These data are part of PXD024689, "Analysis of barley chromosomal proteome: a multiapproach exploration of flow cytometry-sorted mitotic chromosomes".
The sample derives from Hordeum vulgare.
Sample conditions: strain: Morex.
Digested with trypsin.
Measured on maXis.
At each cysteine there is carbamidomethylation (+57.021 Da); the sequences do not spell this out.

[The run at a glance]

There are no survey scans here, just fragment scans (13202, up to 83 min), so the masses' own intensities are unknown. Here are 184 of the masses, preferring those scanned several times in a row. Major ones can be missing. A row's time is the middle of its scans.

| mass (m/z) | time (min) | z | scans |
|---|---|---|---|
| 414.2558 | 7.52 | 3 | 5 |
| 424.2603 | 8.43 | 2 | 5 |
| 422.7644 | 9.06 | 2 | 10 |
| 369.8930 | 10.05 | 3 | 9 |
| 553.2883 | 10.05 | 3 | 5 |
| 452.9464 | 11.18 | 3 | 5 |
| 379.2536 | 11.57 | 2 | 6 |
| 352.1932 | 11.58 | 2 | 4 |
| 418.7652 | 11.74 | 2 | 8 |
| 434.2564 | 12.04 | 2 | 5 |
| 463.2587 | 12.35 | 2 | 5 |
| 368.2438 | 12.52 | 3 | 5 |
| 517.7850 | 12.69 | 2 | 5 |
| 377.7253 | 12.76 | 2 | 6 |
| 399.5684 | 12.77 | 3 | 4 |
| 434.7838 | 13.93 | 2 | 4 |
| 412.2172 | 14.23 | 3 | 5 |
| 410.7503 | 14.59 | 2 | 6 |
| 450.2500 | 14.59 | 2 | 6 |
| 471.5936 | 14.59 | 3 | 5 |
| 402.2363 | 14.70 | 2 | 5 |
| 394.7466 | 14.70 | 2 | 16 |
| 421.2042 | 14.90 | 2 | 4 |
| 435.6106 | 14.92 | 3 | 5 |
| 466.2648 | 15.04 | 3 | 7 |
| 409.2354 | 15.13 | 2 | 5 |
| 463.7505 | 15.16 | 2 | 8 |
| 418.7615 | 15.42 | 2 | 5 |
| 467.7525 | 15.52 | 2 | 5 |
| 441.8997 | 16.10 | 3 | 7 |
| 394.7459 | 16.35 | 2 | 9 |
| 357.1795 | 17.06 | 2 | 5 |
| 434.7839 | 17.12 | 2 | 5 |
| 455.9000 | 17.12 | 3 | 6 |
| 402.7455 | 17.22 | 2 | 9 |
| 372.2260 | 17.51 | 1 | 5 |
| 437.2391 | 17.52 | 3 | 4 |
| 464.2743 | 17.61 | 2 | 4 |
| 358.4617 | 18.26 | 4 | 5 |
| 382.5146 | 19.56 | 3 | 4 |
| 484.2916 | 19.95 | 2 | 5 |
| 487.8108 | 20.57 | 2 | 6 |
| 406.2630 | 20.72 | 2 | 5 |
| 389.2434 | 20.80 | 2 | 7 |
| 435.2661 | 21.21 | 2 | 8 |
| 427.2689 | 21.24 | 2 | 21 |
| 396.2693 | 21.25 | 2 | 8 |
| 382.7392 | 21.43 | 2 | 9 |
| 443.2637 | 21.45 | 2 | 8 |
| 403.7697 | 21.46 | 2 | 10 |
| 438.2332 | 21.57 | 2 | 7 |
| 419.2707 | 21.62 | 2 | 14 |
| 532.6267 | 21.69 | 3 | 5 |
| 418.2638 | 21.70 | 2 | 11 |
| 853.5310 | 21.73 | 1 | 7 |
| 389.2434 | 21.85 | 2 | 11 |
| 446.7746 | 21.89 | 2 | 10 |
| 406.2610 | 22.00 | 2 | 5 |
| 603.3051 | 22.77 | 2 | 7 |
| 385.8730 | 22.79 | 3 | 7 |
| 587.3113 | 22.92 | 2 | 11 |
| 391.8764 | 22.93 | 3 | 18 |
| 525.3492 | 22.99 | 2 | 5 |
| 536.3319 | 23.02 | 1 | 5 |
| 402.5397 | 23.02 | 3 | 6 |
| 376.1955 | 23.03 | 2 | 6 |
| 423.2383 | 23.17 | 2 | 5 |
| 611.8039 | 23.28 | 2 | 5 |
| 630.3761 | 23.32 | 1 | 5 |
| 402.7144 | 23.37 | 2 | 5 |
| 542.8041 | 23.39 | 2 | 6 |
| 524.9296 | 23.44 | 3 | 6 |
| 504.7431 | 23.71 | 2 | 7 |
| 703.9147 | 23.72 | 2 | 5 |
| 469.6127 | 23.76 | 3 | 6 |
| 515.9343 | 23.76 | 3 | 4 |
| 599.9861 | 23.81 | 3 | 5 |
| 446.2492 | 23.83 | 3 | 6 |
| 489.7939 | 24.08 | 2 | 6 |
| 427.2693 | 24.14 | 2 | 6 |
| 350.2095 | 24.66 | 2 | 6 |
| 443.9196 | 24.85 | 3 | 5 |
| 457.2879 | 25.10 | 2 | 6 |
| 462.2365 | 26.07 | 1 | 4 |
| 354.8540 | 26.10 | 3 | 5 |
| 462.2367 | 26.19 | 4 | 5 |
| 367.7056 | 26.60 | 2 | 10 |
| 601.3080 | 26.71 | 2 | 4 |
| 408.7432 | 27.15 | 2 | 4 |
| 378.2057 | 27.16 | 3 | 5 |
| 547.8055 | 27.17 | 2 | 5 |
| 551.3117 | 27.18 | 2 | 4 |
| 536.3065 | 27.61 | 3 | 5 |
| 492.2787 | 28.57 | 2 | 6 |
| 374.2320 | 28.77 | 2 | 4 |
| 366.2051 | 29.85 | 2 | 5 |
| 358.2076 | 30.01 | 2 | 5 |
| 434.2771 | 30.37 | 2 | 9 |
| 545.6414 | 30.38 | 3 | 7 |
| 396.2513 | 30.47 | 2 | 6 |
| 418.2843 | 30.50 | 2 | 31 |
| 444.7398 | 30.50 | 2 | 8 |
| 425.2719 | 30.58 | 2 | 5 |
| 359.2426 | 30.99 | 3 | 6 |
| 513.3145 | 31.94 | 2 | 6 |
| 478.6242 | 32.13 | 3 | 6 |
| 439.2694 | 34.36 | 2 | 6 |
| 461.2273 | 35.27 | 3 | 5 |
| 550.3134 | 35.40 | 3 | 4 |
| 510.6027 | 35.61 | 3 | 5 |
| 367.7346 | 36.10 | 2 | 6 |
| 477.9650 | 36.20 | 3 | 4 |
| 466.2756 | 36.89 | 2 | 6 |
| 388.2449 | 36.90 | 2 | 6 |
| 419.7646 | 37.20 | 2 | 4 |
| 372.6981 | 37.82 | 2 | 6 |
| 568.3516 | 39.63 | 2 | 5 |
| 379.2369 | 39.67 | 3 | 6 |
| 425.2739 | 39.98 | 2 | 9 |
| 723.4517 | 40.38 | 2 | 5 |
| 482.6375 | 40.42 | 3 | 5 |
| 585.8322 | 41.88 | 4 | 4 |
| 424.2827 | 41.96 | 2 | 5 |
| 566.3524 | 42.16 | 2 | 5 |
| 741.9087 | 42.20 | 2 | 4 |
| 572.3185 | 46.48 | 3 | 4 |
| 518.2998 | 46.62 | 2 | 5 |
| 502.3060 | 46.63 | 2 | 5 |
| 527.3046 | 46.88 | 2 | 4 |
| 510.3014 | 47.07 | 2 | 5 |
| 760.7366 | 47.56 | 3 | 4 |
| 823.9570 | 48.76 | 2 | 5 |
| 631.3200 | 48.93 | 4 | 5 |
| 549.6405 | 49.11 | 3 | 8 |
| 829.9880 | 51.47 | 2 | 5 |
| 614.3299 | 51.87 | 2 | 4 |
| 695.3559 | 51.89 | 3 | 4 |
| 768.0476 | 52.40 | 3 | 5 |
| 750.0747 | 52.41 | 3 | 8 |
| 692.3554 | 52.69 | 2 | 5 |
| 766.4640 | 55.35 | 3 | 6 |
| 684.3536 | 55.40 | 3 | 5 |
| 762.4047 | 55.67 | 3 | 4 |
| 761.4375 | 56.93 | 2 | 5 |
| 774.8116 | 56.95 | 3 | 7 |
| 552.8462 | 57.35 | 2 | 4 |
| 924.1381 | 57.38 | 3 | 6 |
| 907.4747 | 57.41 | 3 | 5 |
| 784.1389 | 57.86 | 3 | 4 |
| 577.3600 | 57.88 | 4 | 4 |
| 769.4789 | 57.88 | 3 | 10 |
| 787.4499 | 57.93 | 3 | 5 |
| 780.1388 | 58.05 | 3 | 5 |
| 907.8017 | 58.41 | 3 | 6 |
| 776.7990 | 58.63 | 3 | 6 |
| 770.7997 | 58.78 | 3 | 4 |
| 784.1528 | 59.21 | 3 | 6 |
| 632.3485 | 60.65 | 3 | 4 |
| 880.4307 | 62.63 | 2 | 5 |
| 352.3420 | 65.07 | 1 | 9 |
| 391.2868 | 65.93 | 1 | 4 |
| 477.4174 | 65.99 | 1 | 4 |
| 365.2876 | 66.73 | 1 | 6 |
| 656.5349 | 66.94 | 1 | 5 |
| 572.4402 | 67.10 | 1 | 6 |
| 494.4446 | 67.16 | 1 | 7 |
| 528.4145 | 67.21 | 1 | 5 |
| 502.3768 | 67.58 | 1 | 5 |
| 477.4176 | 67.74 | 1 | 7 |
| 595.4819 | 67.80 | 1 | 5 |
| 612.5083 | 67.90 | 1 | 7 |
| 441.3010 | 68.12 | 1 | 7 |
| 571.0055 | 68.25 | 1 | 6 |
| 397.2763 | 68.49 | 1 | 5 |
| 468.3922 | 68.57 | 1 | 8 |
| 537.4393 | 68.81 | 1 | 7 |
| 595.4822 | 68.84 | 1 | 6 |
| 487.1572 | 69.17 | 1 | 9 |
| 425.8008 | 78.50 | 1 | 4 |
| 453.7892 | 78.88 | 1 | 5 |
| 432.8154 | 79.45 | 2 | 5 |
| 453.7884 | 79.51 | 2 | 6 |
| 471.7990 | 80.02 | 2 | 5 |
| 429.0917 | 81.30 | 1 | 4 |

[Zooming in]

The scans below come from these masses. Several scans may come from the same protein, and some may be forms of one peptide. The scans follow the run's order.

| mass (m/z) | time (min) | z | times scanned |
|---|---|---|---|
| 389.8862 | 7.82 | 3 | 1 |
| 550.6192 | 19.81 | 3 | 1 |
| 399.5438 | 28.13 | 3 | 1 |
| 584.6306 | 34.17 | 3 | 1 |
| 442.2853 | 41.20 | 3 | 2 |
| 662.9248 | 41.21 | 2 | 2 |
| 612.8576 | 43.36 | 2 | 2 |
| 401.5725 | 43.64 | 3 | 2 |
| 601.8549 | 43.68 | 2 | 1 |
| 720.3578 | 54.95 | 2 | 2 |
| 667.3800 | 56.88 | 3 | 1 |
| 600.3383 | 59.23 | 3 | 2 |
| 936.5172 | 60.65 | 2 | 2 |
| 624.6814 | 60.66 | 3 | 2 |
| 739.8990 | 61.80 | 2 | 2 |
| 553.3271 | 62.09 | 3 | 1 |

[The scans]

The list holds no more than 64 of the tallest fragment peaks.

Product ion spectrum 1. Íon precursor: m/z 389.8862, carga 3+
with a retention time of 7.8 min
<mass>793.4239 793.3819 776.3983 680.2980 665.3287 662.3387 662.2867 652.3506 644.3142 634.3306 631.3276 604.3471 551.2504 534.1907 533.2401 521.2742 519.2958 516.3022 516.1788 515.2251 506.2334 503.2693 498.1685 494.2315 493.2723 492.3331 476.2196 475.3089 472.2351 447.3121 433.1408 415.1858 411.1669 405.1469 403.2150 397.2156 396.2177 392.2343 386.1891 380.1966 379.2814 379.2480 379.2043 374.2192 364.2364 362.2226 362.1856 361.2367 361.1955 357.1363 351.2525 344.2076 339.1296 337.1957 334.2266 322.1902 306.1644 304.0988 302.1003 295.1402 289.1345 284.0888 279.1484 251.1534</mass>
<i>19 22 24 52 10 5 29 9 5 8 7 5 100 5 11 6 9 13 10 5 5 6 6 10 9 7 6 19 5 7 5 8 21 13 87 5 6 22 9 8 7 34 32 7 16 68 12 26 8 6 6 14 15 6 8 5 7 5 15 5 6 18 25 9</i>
Peptide call: LKHSADLPMR
Probability correct: 0.98
From: Terpene cyclase/mutase family member (LOC123406116, F2DA40)
Ion assignments: y2 +MR 306.16; y3 +P 403.22; y4 +L 516.30; y5 +D 631.33; b3 +LKH 379.25; b6 +SAD 652.35; y2-NH3 289.13; y3-NH3 386.19; b3-H2O 361.24; b3-NH3 362.22; b6-H2O 634.33; b7-H2O++ 374.22; a3 351.25; int(HSAD) 411.17

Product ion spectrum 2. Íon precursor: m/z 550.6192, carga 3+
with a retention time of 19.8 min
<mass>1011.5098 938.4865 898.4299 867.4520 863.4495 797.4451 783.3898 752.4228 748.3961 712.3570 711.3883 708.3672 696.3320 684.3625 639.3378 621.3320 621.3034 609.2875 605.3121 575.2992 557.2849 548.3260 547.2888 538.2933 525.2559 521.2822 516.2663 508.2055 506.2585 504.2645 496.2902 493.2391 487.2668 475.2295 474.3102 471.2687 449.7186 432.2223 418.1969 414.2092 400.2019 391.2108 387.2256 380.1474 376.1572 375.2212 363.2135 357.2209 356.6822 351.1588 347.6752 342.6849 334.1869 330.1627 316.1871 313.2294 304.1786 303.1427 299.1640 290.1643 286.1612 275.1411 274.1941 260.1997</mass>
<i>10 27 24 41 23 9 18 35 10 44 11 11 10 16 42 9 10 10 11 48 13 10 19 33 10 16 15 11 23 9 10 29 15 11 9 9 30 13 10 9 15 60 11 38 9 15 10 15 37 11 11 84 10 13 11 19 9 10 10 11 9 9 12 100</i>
Peptide call: AYRPSHADLTYDLK
Probability correct: 0.99
From: Chorismate synthase (F2DWA1)
Ion assignments: y2 +LK 260.20; y3 +D 375.22; y4 +Y 538.29; y5 +T 639.34; y6 +L 752.42; y7 +D 867.45; y8 +A 938.49; y12++ 708.37; b3 +AYR 391.21; b5 +PS 575.30; b6 +H 712.36; b6++ 356.68; b7 +A 783.39; b8 +D 898.43; b8++ 449.72; b9 +L 1011.51; b9++ 506.26; y3-H2O 357.22; y5-H2O 621.33; b5-H2O 557.28; b6-H2O++ 347.68; a3 363.21; a6 684.36; int(TYD) 380.15; int(PSHADL) 621.30

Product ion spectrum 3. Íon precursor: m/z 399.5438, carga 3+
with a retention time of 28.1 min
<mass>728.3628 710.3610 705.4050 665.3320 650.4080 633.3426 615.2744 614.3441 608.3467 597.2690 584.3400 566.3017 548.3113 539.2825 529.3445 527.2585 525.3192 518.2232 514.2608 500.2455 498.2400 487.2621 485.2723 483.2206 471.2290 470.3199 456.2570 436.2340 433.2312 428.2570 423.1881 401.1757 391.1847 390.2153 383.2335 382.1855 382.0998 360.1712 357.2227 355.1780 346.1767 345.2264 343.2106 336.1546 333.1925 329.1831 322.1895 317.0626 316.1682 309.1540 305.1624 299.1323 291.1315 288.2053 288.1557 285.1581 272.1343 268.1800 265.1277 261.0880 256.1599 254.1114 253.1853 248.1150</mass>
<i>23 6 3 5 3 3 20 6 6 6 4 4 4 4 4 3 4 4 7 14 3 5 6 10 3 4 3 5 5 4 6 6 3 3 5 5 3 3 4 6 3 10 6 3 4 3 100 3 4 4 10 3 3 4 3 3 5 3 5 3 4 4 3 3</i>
Peptide call: no peptide assigned

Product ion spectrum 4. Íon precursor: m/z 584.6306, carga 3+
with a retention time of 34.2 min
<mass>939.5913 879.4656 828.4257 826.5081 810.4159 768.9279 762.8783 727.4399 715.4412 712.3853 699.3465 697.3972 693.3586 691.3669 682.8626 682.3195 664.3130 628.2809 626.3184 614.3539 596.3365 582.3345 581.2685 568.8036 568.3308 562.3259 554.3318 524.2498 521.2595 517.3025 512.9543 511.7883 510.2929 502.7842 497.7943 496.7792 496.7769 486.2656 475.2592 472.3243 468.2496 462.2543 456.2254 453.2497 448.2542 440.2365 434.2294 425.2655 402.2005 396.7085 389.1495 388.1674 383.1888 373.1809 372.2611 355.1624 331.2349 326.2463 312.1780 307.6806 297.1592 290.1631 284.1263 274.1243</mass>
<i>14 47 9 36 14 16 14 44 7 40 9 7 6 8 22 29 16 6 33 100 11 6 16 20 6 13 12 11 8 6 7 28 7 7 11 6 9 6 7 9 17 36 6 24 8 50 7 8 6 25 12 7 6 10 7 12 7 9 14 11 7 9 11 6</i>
Peptide call: GAVCLDGSLPGYHLHR
Probability correct: 0.99
From: Pectin acetylesterase (LOC123425144, A0A8I7B2C9)
Ion assignments: y2 +HR 312.18; y3 +L 425.27; y4 +H 562.33; y7 +PGY 879.47; y7++ 440.24; y8++ +L 496.78; y10++ +GS 568.80; y11++ +D 626.32; y12++ +L 682.86; y13++ +C 762.88; b4 388.17; b13++ 664.31; int(CLD) 389.15
Another precursor seems to contribute: LVLPGELAKHAVSEGTK, charge 3, m/z 583.67; its peaks: b3 326.25; y4 434.23; y5 521.26; y7 691.37; y8 828.43

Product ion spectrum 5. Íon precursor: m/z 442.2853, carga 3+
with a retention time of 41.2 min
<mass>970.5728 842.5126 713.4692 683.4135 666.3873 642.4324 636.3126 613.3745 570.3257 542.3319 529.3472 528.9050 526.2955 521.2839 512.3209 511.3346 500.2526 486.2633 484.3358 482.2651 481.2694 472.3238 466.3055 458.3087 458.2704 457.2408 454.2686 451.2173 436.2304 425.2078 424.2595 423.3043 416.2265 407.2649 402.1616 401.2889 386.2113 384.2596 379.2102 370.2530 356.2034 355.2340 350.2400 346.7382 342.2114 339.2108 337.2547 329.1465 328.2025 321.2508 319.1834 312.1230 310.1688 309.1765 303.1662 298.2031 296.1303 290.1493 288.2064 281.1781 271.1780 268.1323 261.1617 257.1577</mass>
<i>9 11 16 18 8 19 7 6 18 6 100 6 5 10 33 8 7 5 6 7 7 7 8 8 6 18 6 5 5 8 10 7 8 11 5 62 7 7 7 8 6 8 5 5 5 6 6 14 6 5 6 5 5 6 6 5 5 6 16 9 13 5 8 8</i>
Peptide call: ILKQEALQLLR
Probability correct: 0.99
From: Predicted protein (LOC123427779, F2CTD4)
Ion assignments: y2 +LR 288.21; y3 +L 401.29; y4 +Q 529.35; y5 +L 642.43; y6 +A 713.47; y7 +E 842.51; y8 +Q 970.57; b6 683.41; b6++ 342.21; y2-NH3 271.18; y3-NH3 384.26; y4-H2O 511.33; y4-NH3 512.32; b4-NH3 466.31; b6-NH3 666.39; b8-NH3++ 454.27; int(QEA) 329.15; int(LQL) 355.23; int(KQEA) 457.24

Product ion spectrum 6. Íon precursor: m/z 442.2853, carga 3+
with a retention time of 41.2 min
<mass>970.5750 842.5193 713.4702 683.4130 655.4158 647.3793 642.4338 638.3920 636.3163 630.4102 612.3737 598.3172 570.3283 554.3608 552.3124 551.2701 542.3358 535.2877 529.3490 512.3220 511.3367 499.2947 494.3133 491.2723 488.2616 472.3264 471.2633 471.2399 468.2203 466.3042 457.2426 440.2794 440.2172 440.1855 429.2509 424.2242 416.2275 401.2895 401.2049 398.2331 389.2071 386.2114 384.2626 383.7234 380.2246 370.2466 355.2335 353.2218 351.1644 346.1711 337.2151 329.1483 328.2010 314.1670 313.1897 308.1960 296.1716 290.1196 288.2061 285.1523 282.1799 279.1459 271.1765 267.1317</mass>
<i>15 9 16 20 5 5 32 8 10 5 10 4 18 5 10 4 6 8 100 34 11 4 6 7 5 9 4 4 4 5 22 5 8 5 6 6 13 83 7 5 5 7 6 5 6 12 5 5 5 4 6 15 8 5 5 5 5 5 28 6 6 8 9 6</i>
Same precursor as scan 5 and at about the same time. Recurring here: scan 5's b6, y2, y3, y4, y5, y6, y7 and y8.
Peptide call: ILKQEALQLLR
Probability correct: 0.99
From: Predicted protein (LOC123427779, F2CTD4)
Ion assignments: y2 +LR 288.21; y3 +L 401.29; y4 +Q 529.35; y5 +L 642.43; y6 +A 713.47; y7 +E 842.52; y8 +Q 970.58; b5 612.37; b6 +A 683.41; y2-NH3 271.18; y3-NH3 384.26; y4-H2O 511.34; y4-NH3 512.32; b4-NH3 466.30; a6 655.42; int(ALQ) 313.19; int(QEA) 329.15; int(LQL) 355.23; int(LKQ) 370.25; int(KQEA) 457.24

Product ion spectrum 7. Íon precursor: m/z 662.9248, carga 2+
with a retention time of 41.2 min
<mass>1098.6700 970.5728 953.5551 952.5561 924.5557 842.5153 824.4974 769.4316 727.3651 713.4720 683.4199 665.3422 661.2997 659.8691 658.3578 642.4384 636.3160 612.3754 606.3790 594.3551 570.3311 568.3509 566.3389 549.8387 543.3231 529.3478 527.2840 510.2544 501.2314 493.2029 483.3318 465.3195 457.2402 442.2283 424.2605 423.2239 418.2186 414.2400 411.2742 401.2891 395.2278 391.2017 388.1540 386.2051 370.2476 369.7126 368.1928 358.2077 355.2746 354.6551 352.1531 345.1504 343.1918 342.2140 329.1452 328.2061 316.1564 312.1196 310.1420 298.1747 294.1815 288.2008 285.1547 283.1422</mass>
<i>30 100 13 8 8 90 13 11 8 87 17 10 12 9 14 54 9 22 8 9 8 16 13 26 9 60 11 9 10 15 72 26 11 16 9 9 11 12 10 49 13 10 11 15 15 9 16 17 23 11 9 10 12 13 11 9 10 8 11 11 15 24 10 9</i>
Same neutral mass as scan 5, in a different charge state and at about the same time. Shared peaks include that scan's b6++, y2, y3, y4, y5, y6, y7 and y8.
Peptide call: ILKQEALQLLR
Probability correct: 0.99
From: Predicted protein (LOC123427779, F2CTD4)
Ion assignments: y2 +LR 288.20; y3 +L 401.29; y4 +Q 529.35; y5 +L 642.44; y6 +A 713.47; y7 +E 842.52; y8 +Q 970.57; y9 +K 1098.67; y9++ 549.84; y10++ +L 606.38; b3 +ILK 355.27; b4 +Q 483.33; b5 +E 612.38; b6 +A 683.42; b6++ 342.21; b8 +LQ 924.56; y7-H2O 824.50; y8-H2O 952.56; y8-NH3 953.56; b4-H2O 465.32; b5-NH3++ 298.17; int(QEA) 329.15; int(KQE-H2O) 368.19; int(LKQ) 370.25; int(KQE) 386.21; int(KQEA) 457.24

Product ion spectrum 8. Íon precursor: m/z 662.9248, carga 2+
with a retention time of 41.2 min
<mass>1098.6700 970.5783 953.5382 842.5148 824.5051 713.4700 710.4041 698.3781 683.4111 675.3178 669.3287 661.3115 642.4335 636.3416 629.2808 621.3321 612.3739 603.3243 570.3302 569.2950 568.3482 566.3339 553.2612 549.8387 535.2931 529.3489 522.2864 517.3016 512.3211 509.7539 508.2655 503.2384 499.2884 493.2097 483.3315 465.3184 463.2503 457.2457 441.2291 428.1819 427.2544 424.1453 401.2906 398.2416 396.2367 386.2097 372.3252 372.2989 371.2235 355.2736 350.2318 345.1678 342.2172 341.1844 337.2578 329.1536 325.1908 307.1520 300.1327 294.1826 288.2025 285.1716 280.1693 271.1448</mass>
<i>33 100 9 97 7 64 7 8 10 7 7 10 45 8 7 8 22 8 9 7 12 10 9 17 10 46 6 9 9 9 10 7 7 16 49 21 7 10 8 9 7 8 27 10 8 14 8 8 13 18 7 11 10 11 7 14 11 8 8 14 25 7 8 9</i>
The same precursor as scan 7 and at about the same time. Recurring here: that scan's y3, y4, y5, y6, y7, y8, y9 and y9++.
Peptide call: ILKQEALQLLR
Probability correct: 0.99
From: Predicted protein (LOC123427779, F2CTD4)
Ion assignments: y2 +LR 288.20; y3 +L 401.29; y4 +Q 529.35; y5 +L 642.43; y6 +A 713.47; y7 +E 842.51; y8 +Q 970.58; y9 +K 1098.67; y9++ 549.84; b3 +ILK 355.27; b4 +Q 483.33; b5 +E 612.37; b6 +A 683.41; y4-NH3 512.32; y7-H2O 824.51; y8-NH3 953.54; b3-H2O 337.26; b4-H2O 465.32; int(KQEA) 457.25; int(LKQE) 499.29

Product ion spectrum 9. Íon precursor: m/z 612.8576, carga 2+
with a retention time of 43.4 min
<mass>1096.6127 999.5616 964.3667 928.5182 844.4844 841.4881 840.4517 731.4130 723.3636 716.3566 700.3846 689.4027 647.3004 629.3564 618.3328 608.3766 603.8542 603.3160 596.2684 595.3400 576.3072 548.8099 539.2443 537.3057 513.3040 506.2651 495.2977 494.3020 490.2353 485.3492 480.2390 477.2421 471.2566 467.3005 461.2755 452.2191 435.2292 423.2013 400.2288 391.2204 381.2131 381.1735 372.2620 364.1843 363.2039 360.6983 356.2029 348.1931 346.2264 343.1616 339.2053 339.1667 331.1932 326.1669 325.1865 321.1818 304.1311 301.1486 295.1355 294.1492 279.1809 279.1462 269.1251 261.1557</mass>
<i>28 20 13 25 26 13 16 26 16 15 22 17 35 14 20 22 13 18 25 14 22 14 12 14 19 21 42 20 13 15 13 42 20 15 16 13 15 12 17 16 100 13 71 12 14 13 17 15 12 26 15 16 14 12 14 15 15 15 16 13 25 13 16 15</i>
Peptide call: KPASSFLLFSK
Probability correct: 0.99
From: Predicted protein (LOC123427779, F2CTD4)
Ion assignments: y3 +FSK 381.21; y4 +L 494.30; y7 +SFL 841.49; y8 +S 928.52; y9 +A 999.56; y10 +P 1096.61; y10++ 548.81; b5 471.26; b6 +F 618.33; b7 +L 731.41; b8 +L 844.48; y3-H2O 363.20; y3-NH3 364.18; b3-H2O 279.18; b6-NH3++ 301.15; precursor-H2O++ 603.85; int(PASS) 343.16; int(SFL) 348.19; int(SSFL) 435.23; int(PASSF) 490.24; int(PASSFL) 603.32

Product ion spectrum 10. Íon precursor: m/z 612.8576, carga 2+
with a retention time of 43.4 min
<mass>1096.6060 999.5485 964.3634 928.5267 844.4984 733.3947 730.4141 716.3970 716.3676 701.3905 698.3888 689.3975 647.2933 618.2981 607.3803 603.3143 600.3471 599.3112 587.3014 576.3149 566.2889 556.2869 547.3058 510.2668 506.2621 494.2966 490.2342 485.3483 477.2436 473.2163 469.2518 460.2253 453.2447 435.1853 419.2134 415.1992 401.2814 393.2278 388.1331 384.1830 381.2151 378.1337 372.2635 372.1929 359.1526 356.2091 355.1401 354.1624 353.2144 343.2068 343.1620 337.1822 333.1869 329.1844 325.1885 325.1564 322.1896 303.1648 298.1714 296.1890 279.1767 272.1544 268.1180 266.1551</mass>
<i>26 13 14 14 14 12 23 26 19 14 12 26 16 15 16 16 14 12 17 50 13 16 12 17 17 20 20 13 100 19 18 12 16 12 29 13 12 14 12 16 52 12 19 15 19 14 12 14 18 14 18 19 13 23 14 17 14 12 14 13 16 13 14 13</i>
The same precursor as scan 9 and at about the same time. Shared peaks include scan 9's b8, y3, y4, y8, y9 and y10.
Peptide call: KPASSFLLFSK
Probability correct: 0.99
From: Predicted protein (LOC123427779, F2CTD4)
Ion assignments: y3 +FSK 381.22; y4 +L 494.30; y5 +L 607.38; y8 +SSF 928.53; y9 +A 999.55; y10 +P 1096.61; b8 844.50; b3-H2O 279.18; b5-H2O 453.24

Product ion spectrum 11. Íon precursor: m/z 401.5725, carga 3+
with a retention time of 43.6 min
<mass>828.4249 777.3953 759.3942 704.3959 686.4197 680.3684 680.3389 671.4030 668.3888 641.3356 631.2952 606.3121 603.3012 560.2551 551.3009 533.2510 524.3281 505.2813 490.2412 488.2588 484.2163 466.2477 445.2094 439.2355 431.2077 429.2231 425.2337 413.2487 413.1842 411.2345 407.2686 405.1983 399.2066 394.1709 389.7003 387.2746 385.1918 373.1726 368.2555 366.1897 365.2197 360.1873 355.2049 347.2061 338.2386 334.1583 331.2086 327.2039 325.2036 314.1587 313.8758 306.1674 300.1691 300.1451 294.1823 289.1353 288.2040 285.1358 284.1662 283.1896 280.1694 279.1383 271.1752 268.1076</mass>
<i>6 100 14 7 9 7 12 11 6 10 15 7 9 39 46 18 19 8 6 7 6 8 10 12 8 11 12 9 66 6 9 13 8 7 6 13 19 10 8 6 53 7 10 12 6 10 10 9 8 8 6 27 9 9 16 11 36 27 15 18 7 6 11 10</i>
Peptide call: ALLKPEWFAK
Probability correct: 0.90
From: Predicted protein (F2DZR8)
Ion assignments: y3 +FAK 365.22; y4 +W 551.30; y5 +E 680.34; y6 +P 777.40; y3-H2O 347.21; y6-H2O 759.39; b7-NH3++ 411.23; int(PEW) 413.18

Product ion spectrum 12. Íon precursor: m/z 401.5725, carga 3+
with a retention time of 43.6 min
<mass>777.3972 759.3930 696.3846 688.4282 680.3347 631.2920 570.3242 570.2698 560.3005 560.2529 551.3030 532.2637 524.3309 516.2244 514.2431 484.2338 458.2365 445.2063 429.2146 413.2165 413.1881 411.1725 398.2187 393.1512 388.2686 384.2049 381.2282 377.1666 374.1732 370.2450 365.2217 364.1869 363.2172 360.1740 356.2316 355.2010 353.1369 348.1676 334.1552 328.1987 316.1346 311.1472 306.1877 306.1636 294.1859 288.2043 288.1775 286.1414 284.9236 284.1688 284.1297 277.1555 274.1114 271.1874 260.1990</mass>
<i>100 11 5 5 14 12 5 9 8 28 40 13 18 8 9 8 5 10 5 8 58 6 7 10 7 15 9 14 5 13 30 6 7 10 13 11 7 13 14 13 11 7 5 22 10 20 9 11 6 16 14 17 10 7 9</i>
The same precursor as scan 11 and at about the same time. Shared peaks include scan 11's y3, y4, y5 and y6.
Peptide call: ALLKPEWFAK
Probability correct: 0.90
From: Predicted protein (F2DZR8)
Ion assignments: y3 +FAK 365.22; y4 +W 551.30; y5 +E 680.33; y6 +P 777.40; y6-H2O 759.39; int(PEWF) 560.25; int(PEWFA) 631.29

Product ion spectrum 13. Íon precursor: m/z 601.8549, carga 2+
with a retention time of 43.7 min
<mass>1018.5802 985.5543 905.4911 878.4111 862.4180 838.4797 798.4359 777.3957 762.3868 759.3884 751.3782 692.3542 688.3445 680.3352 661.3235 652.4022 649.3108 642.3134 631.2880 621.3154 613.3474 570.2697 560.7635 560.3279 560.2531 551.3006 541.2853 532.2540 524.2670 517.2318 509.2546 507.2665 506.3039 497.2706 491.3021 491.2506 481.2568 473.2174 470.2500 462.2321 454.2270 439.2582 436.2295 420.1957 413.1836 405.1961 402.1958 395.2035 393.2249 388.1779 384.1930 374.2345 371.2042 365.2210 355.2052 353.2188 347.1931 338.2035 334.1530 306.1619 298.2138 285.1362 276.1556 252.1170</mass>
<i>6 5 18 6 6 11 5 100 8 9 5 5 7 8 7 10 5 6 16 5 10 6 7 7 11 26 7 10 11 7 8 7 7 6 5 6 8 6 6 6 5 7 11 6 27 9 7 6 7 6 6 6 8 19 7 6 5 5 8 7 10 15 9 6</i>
Same neutral mass as scan 11, at another charge and at about the same time. The peaks in common include scan 11's y3, y4, y5 and y6.
Peptide call: ALLKPEWFAK
Probability correct: 0.99
From: Predicted protein (F2DZR8)
Ion assignments: y3 +FAK 365.22; y4 +W 551.30; y5 +E 680.34; y6 +P 777.40; y7 +K 905.49; y8 +L 1018.58; b3 +ALL 298.21; b6 +KPE 652.40; b7 +W 838.48; b8 +F 985.55; y6-H2O 759.39; int(WFA) 405.20; int(PEW) 413.18; int(PEWF) 560.25; int(PEWFA) 631.29

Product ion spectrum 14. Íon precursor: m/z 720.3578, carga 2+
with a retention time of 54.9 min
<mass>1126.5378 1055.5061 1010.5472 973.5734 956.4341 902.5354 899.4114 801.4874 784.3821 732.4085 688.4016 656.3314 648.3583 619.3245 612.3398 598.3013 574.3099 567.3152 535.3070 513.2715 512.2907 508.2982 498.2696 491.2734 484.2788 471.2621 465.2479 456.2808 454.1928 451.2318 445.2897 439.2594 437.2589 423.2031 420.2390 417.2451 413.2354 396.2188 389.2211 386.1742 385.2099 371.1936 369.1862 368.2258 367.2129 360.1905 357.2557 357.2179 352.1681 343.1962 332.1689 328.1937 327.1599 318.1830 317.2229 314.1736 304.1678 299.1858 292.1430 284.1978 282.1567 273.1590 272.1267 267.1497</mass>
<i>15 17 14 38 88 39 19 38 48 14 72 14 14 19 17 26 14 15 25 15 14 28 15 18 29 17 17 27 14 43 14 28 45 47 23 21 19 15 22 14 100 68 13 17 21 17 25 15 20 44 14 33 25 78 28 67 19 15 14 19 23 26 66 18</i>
Peptide call: IAEAVGDWFFER
Probability correct: 0.99
From: Pectin acetylesterase (LOC123425144, A0A8I7B2C9)
Ion assignments: y2 +ER 304.17; y3 +F 451.23; y4 +F 598.30; y5 +W 784.38; y6 +D 899.41; y7 +G 956.43; y8 +V 1055.51; y9 +A 1126.54; b3 +IAE 314.17; b4 +A 385.21; b5 +V 484.28; b7 +GD 656.33; a4 357.22; a5 456.28; int(AEA) 272.13; int(AEAV) 371.19
Another precursor seems to contribute: LGFFATLGNTVVAK, charge 2, m/z 719.41; its peaks: y3 317.22; b3 318.18; y7 688.40; y8 801.49; y9 902.54; y10 973.57

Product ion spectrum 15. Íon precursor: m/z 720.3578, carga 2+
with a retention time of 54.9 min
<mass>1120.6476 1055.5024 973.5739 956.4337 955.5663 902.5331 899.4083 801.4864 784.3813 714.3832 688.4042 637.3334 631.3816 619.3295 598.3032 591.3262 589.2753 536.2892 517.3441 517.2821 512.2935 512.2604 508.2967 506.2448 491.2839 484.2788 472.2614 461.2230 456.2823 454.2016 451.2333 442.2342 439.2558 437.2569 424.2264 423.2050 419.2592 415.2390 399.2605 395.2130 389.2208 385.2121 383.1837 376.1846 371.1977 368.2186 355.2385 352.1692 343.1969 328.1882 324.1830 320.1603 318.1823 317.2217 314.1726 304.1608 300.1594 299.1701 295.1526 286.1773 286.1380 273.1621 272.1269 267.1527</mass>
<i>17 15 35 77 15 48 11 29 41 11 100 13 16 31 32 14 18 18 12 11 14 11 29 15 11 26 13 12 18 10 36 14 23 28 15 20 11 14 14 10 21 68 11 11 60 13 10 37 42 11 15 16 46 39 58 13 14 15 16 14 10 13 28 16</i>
Same precursor as scan 14 and at about the same time. Recurring here: that scan's b5, y2, y3, y4, y5, y6, y7 and y8.
Peptide call: IAEAVGDWFFER
Probability correct: 0.99
From: Pectin acetylesterase (LOC123425144, A0A8I7B2C9)
Ion assignments: y2 +ER 304.16; y3 +F 451.23; y4 +F 598.30; y5 +W 784.38; y6 +D 899.41; y7 +G 956.43; y8 +V 1055.50; b3 +IAE 314.17; b4 +A 385.21; b5 +V 484.28; a3 286.18; a5 456.28; int(AEA) 272.13; int(EAV) 300.16; int(AEAV) 371.20
Another precursor seems to contribute: LGFFATLGNTVVAK, charge 2, m/z 719.41; its peaks: y3 317.22; b3 318.18; b5 536.29; y6 631.38; y7 688.40; y8 801.49; y9 902.53; y10 973.57; y11 1120.65

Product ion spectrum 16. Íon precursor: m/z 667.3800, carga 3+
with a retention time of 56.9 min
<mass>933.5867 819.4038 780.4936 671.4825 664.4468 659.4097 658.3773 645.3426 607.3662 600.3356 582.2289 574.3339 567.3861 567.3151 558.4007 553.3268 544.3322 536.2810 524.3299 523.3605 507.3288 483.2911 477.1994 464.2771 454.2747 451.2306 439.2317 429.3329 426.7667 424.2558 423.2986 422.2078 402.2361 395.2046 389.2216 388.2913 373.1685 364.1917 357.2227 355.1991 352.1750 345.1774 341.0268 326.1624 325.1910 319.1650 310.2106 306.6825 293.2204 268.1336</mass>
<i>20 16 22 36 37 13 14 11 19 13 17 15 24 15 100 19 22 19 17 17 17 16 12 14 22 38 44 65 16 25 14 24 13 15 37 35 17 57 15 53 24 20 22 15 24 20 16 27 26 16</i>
Peptide call: SLYSPEKVYDFIGLLKK
Probability correct: 0.70
Not ruled out: other (0.30)
From: Glutathione S-transferase (LOC123452577, A0A8I7B9Z9), if the peptide is right
Ion assignments: y3 +LKK 388.29; y5 +GL 558.40; y6 +I 671.48; y8 +DF 933.59; b3 +SLY 364.19; int(PEK) 355.20; int(YSPE) 477.20

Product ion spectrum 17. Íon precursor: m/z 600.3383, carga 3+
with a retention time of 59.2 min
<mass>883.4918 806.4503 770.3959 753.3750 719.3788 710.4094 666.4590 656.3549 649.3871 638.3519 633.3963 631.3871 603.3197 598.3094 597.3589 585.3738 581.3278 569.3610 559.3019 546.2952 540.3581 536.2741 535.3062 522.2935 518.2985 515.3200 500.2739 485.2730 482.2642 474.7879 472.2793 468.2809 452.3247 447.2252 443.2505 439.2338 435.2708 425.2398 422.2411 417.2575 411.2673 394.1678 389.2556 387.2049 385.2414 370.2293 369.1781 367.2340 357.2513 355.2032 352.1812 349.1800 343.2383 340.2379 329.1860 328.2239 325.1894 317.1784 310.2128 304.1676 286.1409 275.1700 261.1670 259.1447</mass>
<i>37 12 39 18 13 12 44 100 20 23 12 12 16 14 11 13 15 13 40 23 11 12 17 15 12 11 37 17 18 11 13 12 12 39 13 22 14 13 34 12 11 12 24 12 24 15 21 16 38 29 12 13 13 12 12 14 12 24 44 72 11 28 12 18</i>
Peptide call: VGFLEISGLLNPHFQK
Probability correct: 0.99
From: DM2 domain-containing protein (LOC123398169, A0A287QRJ0)
Ion assignments: y2 +QK 275.17; y3 +F 422.24; y4 +H 559.30; y5 +P 656.35; y6 +N 770.40; y7 +L 883.49; b3 +VGF 304.17; b4 +L 417.26; b5 +E 546.30; y6-NH3 753.38; a4 389.26; a5 518.30; int(LNP) 325.19; int(LEIS) 443.25; int(GFLE) 447.23

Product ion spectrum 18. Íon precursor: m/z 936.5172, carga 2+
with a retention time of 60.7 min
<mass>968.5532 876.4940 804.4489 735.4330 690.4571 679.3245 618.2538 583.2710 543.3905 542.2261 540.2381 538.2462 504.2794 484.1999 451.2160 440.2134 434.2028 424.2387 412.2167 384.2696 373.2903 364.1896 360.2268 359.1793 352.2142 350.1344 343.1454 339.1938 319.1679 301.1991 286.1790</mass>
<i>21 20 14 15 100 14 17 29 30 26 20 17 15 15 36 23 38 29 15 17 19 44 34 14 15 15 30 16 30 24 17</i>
Peptide call: SLYSPEKVYDFIGLLK
Probability correct: 0.90
From: Glutathione S-transferase (LOC123452577, A0A8I7B9Z9)
Ion assignments: y5 543.39; y6 +F 690.46; y8 +YD 968.55; b3 +SLY 364.19

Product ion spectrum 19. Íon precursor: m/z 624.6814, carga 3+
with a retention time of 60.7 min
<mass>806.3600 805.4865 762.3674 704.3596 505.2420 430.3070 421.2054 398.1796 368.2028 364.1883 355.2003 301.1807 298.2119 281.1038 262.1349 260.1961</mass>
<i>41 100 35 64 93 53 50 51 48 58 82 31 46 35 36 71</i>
Peptide call: SLYSPEKVYDFIGLLK
Probability correct: 0.90
From: Glutathione S-transferase (LOC123452577, A0A8I7B9Z9)
Ion assignments: y2 +LK 260.20; y4 +GL 430.31; y7 +DFI 805.49; b3 +SLY 364.19; int(PEK) 355.20

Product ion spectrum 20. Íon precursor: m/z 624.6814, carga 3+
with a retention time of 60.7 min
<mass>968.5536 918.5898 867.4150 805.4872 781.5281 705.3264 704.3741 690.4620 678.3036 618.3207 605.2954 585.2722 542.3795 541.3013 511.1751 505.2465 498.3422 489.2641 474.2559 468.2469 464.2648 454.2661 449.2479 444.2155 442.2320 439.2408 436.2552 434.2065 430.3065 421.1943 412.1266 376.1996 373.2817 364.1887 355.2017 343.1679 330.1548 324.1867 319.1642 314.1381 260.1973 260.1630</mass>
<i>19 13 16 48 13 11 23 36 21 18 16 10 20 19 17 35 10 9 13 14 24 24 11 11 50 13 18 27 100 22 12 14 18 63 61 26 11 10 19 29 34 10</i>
Same precursor as scan 19 and at about the same time. Shared peaks include that scan's b3, y2, y4 and y7.
Peptide call: SLYSPEKVYDFIGLLK
Probability correct: 0.90
From: Glutathione S-transferase (LOC123452577, A0A8I7B9Z9)
Ion assignments: y2 +LK 260.20; y3 +L 373.28; y4 +G 430.31; y6 +FI 690.46; y7 +D 805.49; y8 +Y 968.55; b3 +SLY 364.19; int(SPE) 314.14; int(PEK) 355.20; int(SPEK) 442.23; int(PEKV) 454.27

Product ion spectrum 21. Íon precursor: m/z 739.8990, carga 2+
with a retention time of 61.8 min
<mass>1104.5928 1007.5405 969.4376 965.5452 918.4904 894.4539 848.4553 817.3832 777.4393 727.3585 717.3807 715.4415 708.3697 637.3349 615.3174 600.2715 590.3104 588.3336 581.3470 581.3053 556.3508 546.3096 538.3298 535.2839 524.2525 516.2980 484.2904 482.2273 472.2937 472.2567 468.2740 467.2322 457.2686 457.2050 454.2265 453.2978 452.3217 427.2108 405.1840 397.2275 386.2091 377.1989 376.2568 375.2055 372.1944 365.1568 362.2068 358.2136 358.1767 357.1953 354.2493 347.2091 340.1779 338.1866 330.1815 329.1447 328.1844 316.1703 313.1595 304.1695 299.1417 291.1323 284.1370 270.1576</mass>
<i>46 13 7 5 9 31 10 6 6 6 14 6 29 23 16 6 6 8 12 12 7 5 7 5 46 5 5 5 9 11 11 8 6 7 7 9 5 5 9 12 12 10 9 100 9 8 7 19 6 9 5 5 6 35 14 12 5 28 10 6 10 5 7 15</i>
Peptide call: NIFPIWALGEYR
Probability correct: 0.95
From: Terpene cyclase/mutase family member (LOC123406116, F2DA40)
Ion assignments: y2 +YR 338.19; y3 +E 467.23; y4 +G 524.25; y5 +L 637.33; y6 +A 708.37; y7 +W 894.45; y8 +I 1007.54; y9 +P 1104.59; b3 +NIF 375.21; b4 +P 472.26; b3-H2O 357.20; b3-NH3 358.18; a3 347.21; int(IFP) 358.21; int(PIW) 397.23; int(PIWAL) 581.35

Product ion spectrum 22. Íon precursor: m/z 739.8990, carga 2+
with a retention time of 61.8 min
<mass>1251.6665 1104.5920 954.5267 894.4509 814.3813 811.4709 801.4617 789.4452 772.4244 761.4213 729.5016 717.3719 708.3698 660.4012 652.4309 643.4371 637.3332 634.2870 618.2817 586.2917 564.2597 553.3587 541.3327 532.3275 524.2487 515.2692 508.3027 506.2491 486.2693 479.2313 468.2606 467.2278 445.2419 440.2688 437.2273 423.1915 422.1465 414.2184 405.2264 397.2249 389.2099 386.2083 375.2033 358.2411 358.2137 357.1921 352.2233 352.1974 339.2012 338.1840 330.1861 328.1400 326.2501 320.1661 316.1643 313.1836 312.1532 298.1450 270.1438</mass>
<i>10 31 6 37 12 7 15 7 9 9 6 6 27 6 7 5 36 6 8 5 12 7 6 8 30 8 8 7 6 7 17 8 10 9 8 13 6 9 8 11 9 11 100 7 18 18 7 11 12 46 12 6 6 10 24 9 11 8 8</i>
The same precursor as scan 21 and at about the same time. Recurring here: that scan's b3, y2, y3, y4, y5, y6, y7 and y9.
Peptide call: NIFPIWALGEYR
Probability correct: 0.95
From: Terpene cyclase/mutase family member (LOC123406116, F2DA40)
Ion assignments: y2 +YR 338.18; y3 +E 467.23; y4 +G 524.25; y5 +L 637.33; y6 +A 708.37; y7 +W 894.45; y9 +PI 1104.59; y10 +F 1251.67; b3 +NIF 375.20; b3-H2O 357.19; int(IFP) 358.21; int(PIW) 397.22; int(PIWA) 468.26

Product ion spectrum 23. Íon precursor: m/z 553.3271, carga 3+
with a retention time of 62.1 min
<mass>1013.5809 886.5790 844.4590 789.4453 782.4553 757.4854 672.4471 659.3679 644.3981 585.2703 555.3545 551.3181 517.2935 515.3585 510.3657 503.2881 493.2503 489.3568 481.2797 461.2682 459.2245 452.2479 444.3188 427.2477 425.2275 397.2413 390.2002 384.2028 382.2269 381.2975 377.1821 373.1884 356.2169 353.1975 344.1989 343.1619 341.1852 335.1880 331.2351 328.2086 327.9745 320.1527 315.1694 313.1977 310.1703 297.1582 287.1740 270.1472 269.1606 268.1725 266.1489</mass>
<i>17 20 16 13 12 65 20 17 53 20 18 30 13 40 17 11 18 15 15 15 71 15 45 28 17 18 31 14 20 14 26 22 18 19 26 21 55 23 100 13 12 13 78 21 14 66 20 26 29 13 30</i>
Peptide call: GLGSPVFDKLEALLAK
Probability correct: 0.90
From: Chorismate synthase (F2DWA1)
Ion assignments: y3 +LAK 331.24; y4 +L 444.32; y5 +A 515.36; y6 +E 644.40; y7 +L 757.49; b4 315.17; b4-H2O 297.16; a4 287.17; int(GSPV) 341.19; int(PVF) 344.20; int(PVFD) 459.22

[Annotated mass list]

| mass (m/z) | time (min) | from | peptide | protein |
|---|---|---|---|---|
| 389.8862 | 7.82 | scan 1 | LKHSADLPMR | Terpene cyclase/mutase family member (F2DA40) |
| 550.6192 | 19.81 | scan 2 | AYRPSHADLTYDLK | Chorismate synthase (F2DWA1) |
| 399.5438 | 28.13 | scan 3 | unlabelled | - |
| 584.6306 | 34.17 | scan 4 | GAVCLDGSLPGYHLHR | Pectin acetylesterase (A0A8I7B2C9) |
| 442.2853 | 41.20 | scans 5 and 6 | ILKQEALQLLR | Predicted protein (F2CTD4) |
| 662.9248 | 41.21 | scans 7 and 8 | ILKQEALQLLR | Predicted protein (F2CTD4) |
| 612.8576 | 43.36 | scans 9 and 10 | KPASSFLLFSK | Predicted protein (F2CTD4) |
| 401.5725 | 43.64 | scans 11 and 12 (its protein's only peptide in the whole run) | ALLKPEWFAK | Predicted protein (F2DZR8) (rests on one peptide) |
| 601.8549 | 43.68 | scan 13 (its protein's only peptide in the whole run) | ALLKPEWFAK | Predicted protein (F2DZR8) (rests on one peptide) |
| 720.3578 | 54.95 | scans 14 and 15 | IAEAVGDWFFER | Pectin acetylesterase (A0A8I7B2C9) |
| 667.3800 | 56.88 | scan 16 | SLYSPEKVYDFIGLLKK (uncertain) | Glutathione S-transferase (A0A8I7B9Z9), if the peptide is right |
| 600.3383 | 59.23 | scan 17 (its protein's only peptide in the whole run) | VGFLEISGLLNPHFQK | DM2 domain-containing protein (A0A287QRJ0) (rests on one peptide) |
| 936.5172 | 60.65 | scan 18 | SLYSPEKVYDFIGLLK | Glutathione S-transferase (A0A8I7B9Z9) |
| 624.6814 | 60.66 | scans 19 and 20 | SLYSPEKVYDFIGLLK | Glutathione S-transferase (A0A8I7B9Z9) |
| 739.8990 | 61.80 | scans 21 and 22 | NIFPIWALGEYR | Terpene cyclase/mutase family member (F2DA40) |
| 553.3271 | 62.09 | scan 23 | GLGSPVFDKLEALLAK | Chorismate synthase (F2DWA1) |

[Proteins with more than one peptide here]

- Scans 1, 21 and 22: 2 peptides of Terpene cyclase/mutase family member (LOC123406116, F2DA40). These scans cover residues 56-65 and 740-751 of its 760 residues.
- Scans 2 and 23: 2 peptides of Chorismate synthase (F2DWA1). These scans cover residues 227-240 and 350-365 of its 516 residues.
- Scans 4, 14 and 15: 2 peptides of Pectin acetylesterase (LOC123425144, A0A8I7B2C9). These scans cover residues 60-75 and 378-389 of its 415 residues.
- Scans 5, 6, 7, 8, 9 and 10: 2 peptides of Predicted protein (LOC123427779, F2CTD4). These scans cover residues 420-430 and 461-471 of its 538 residues.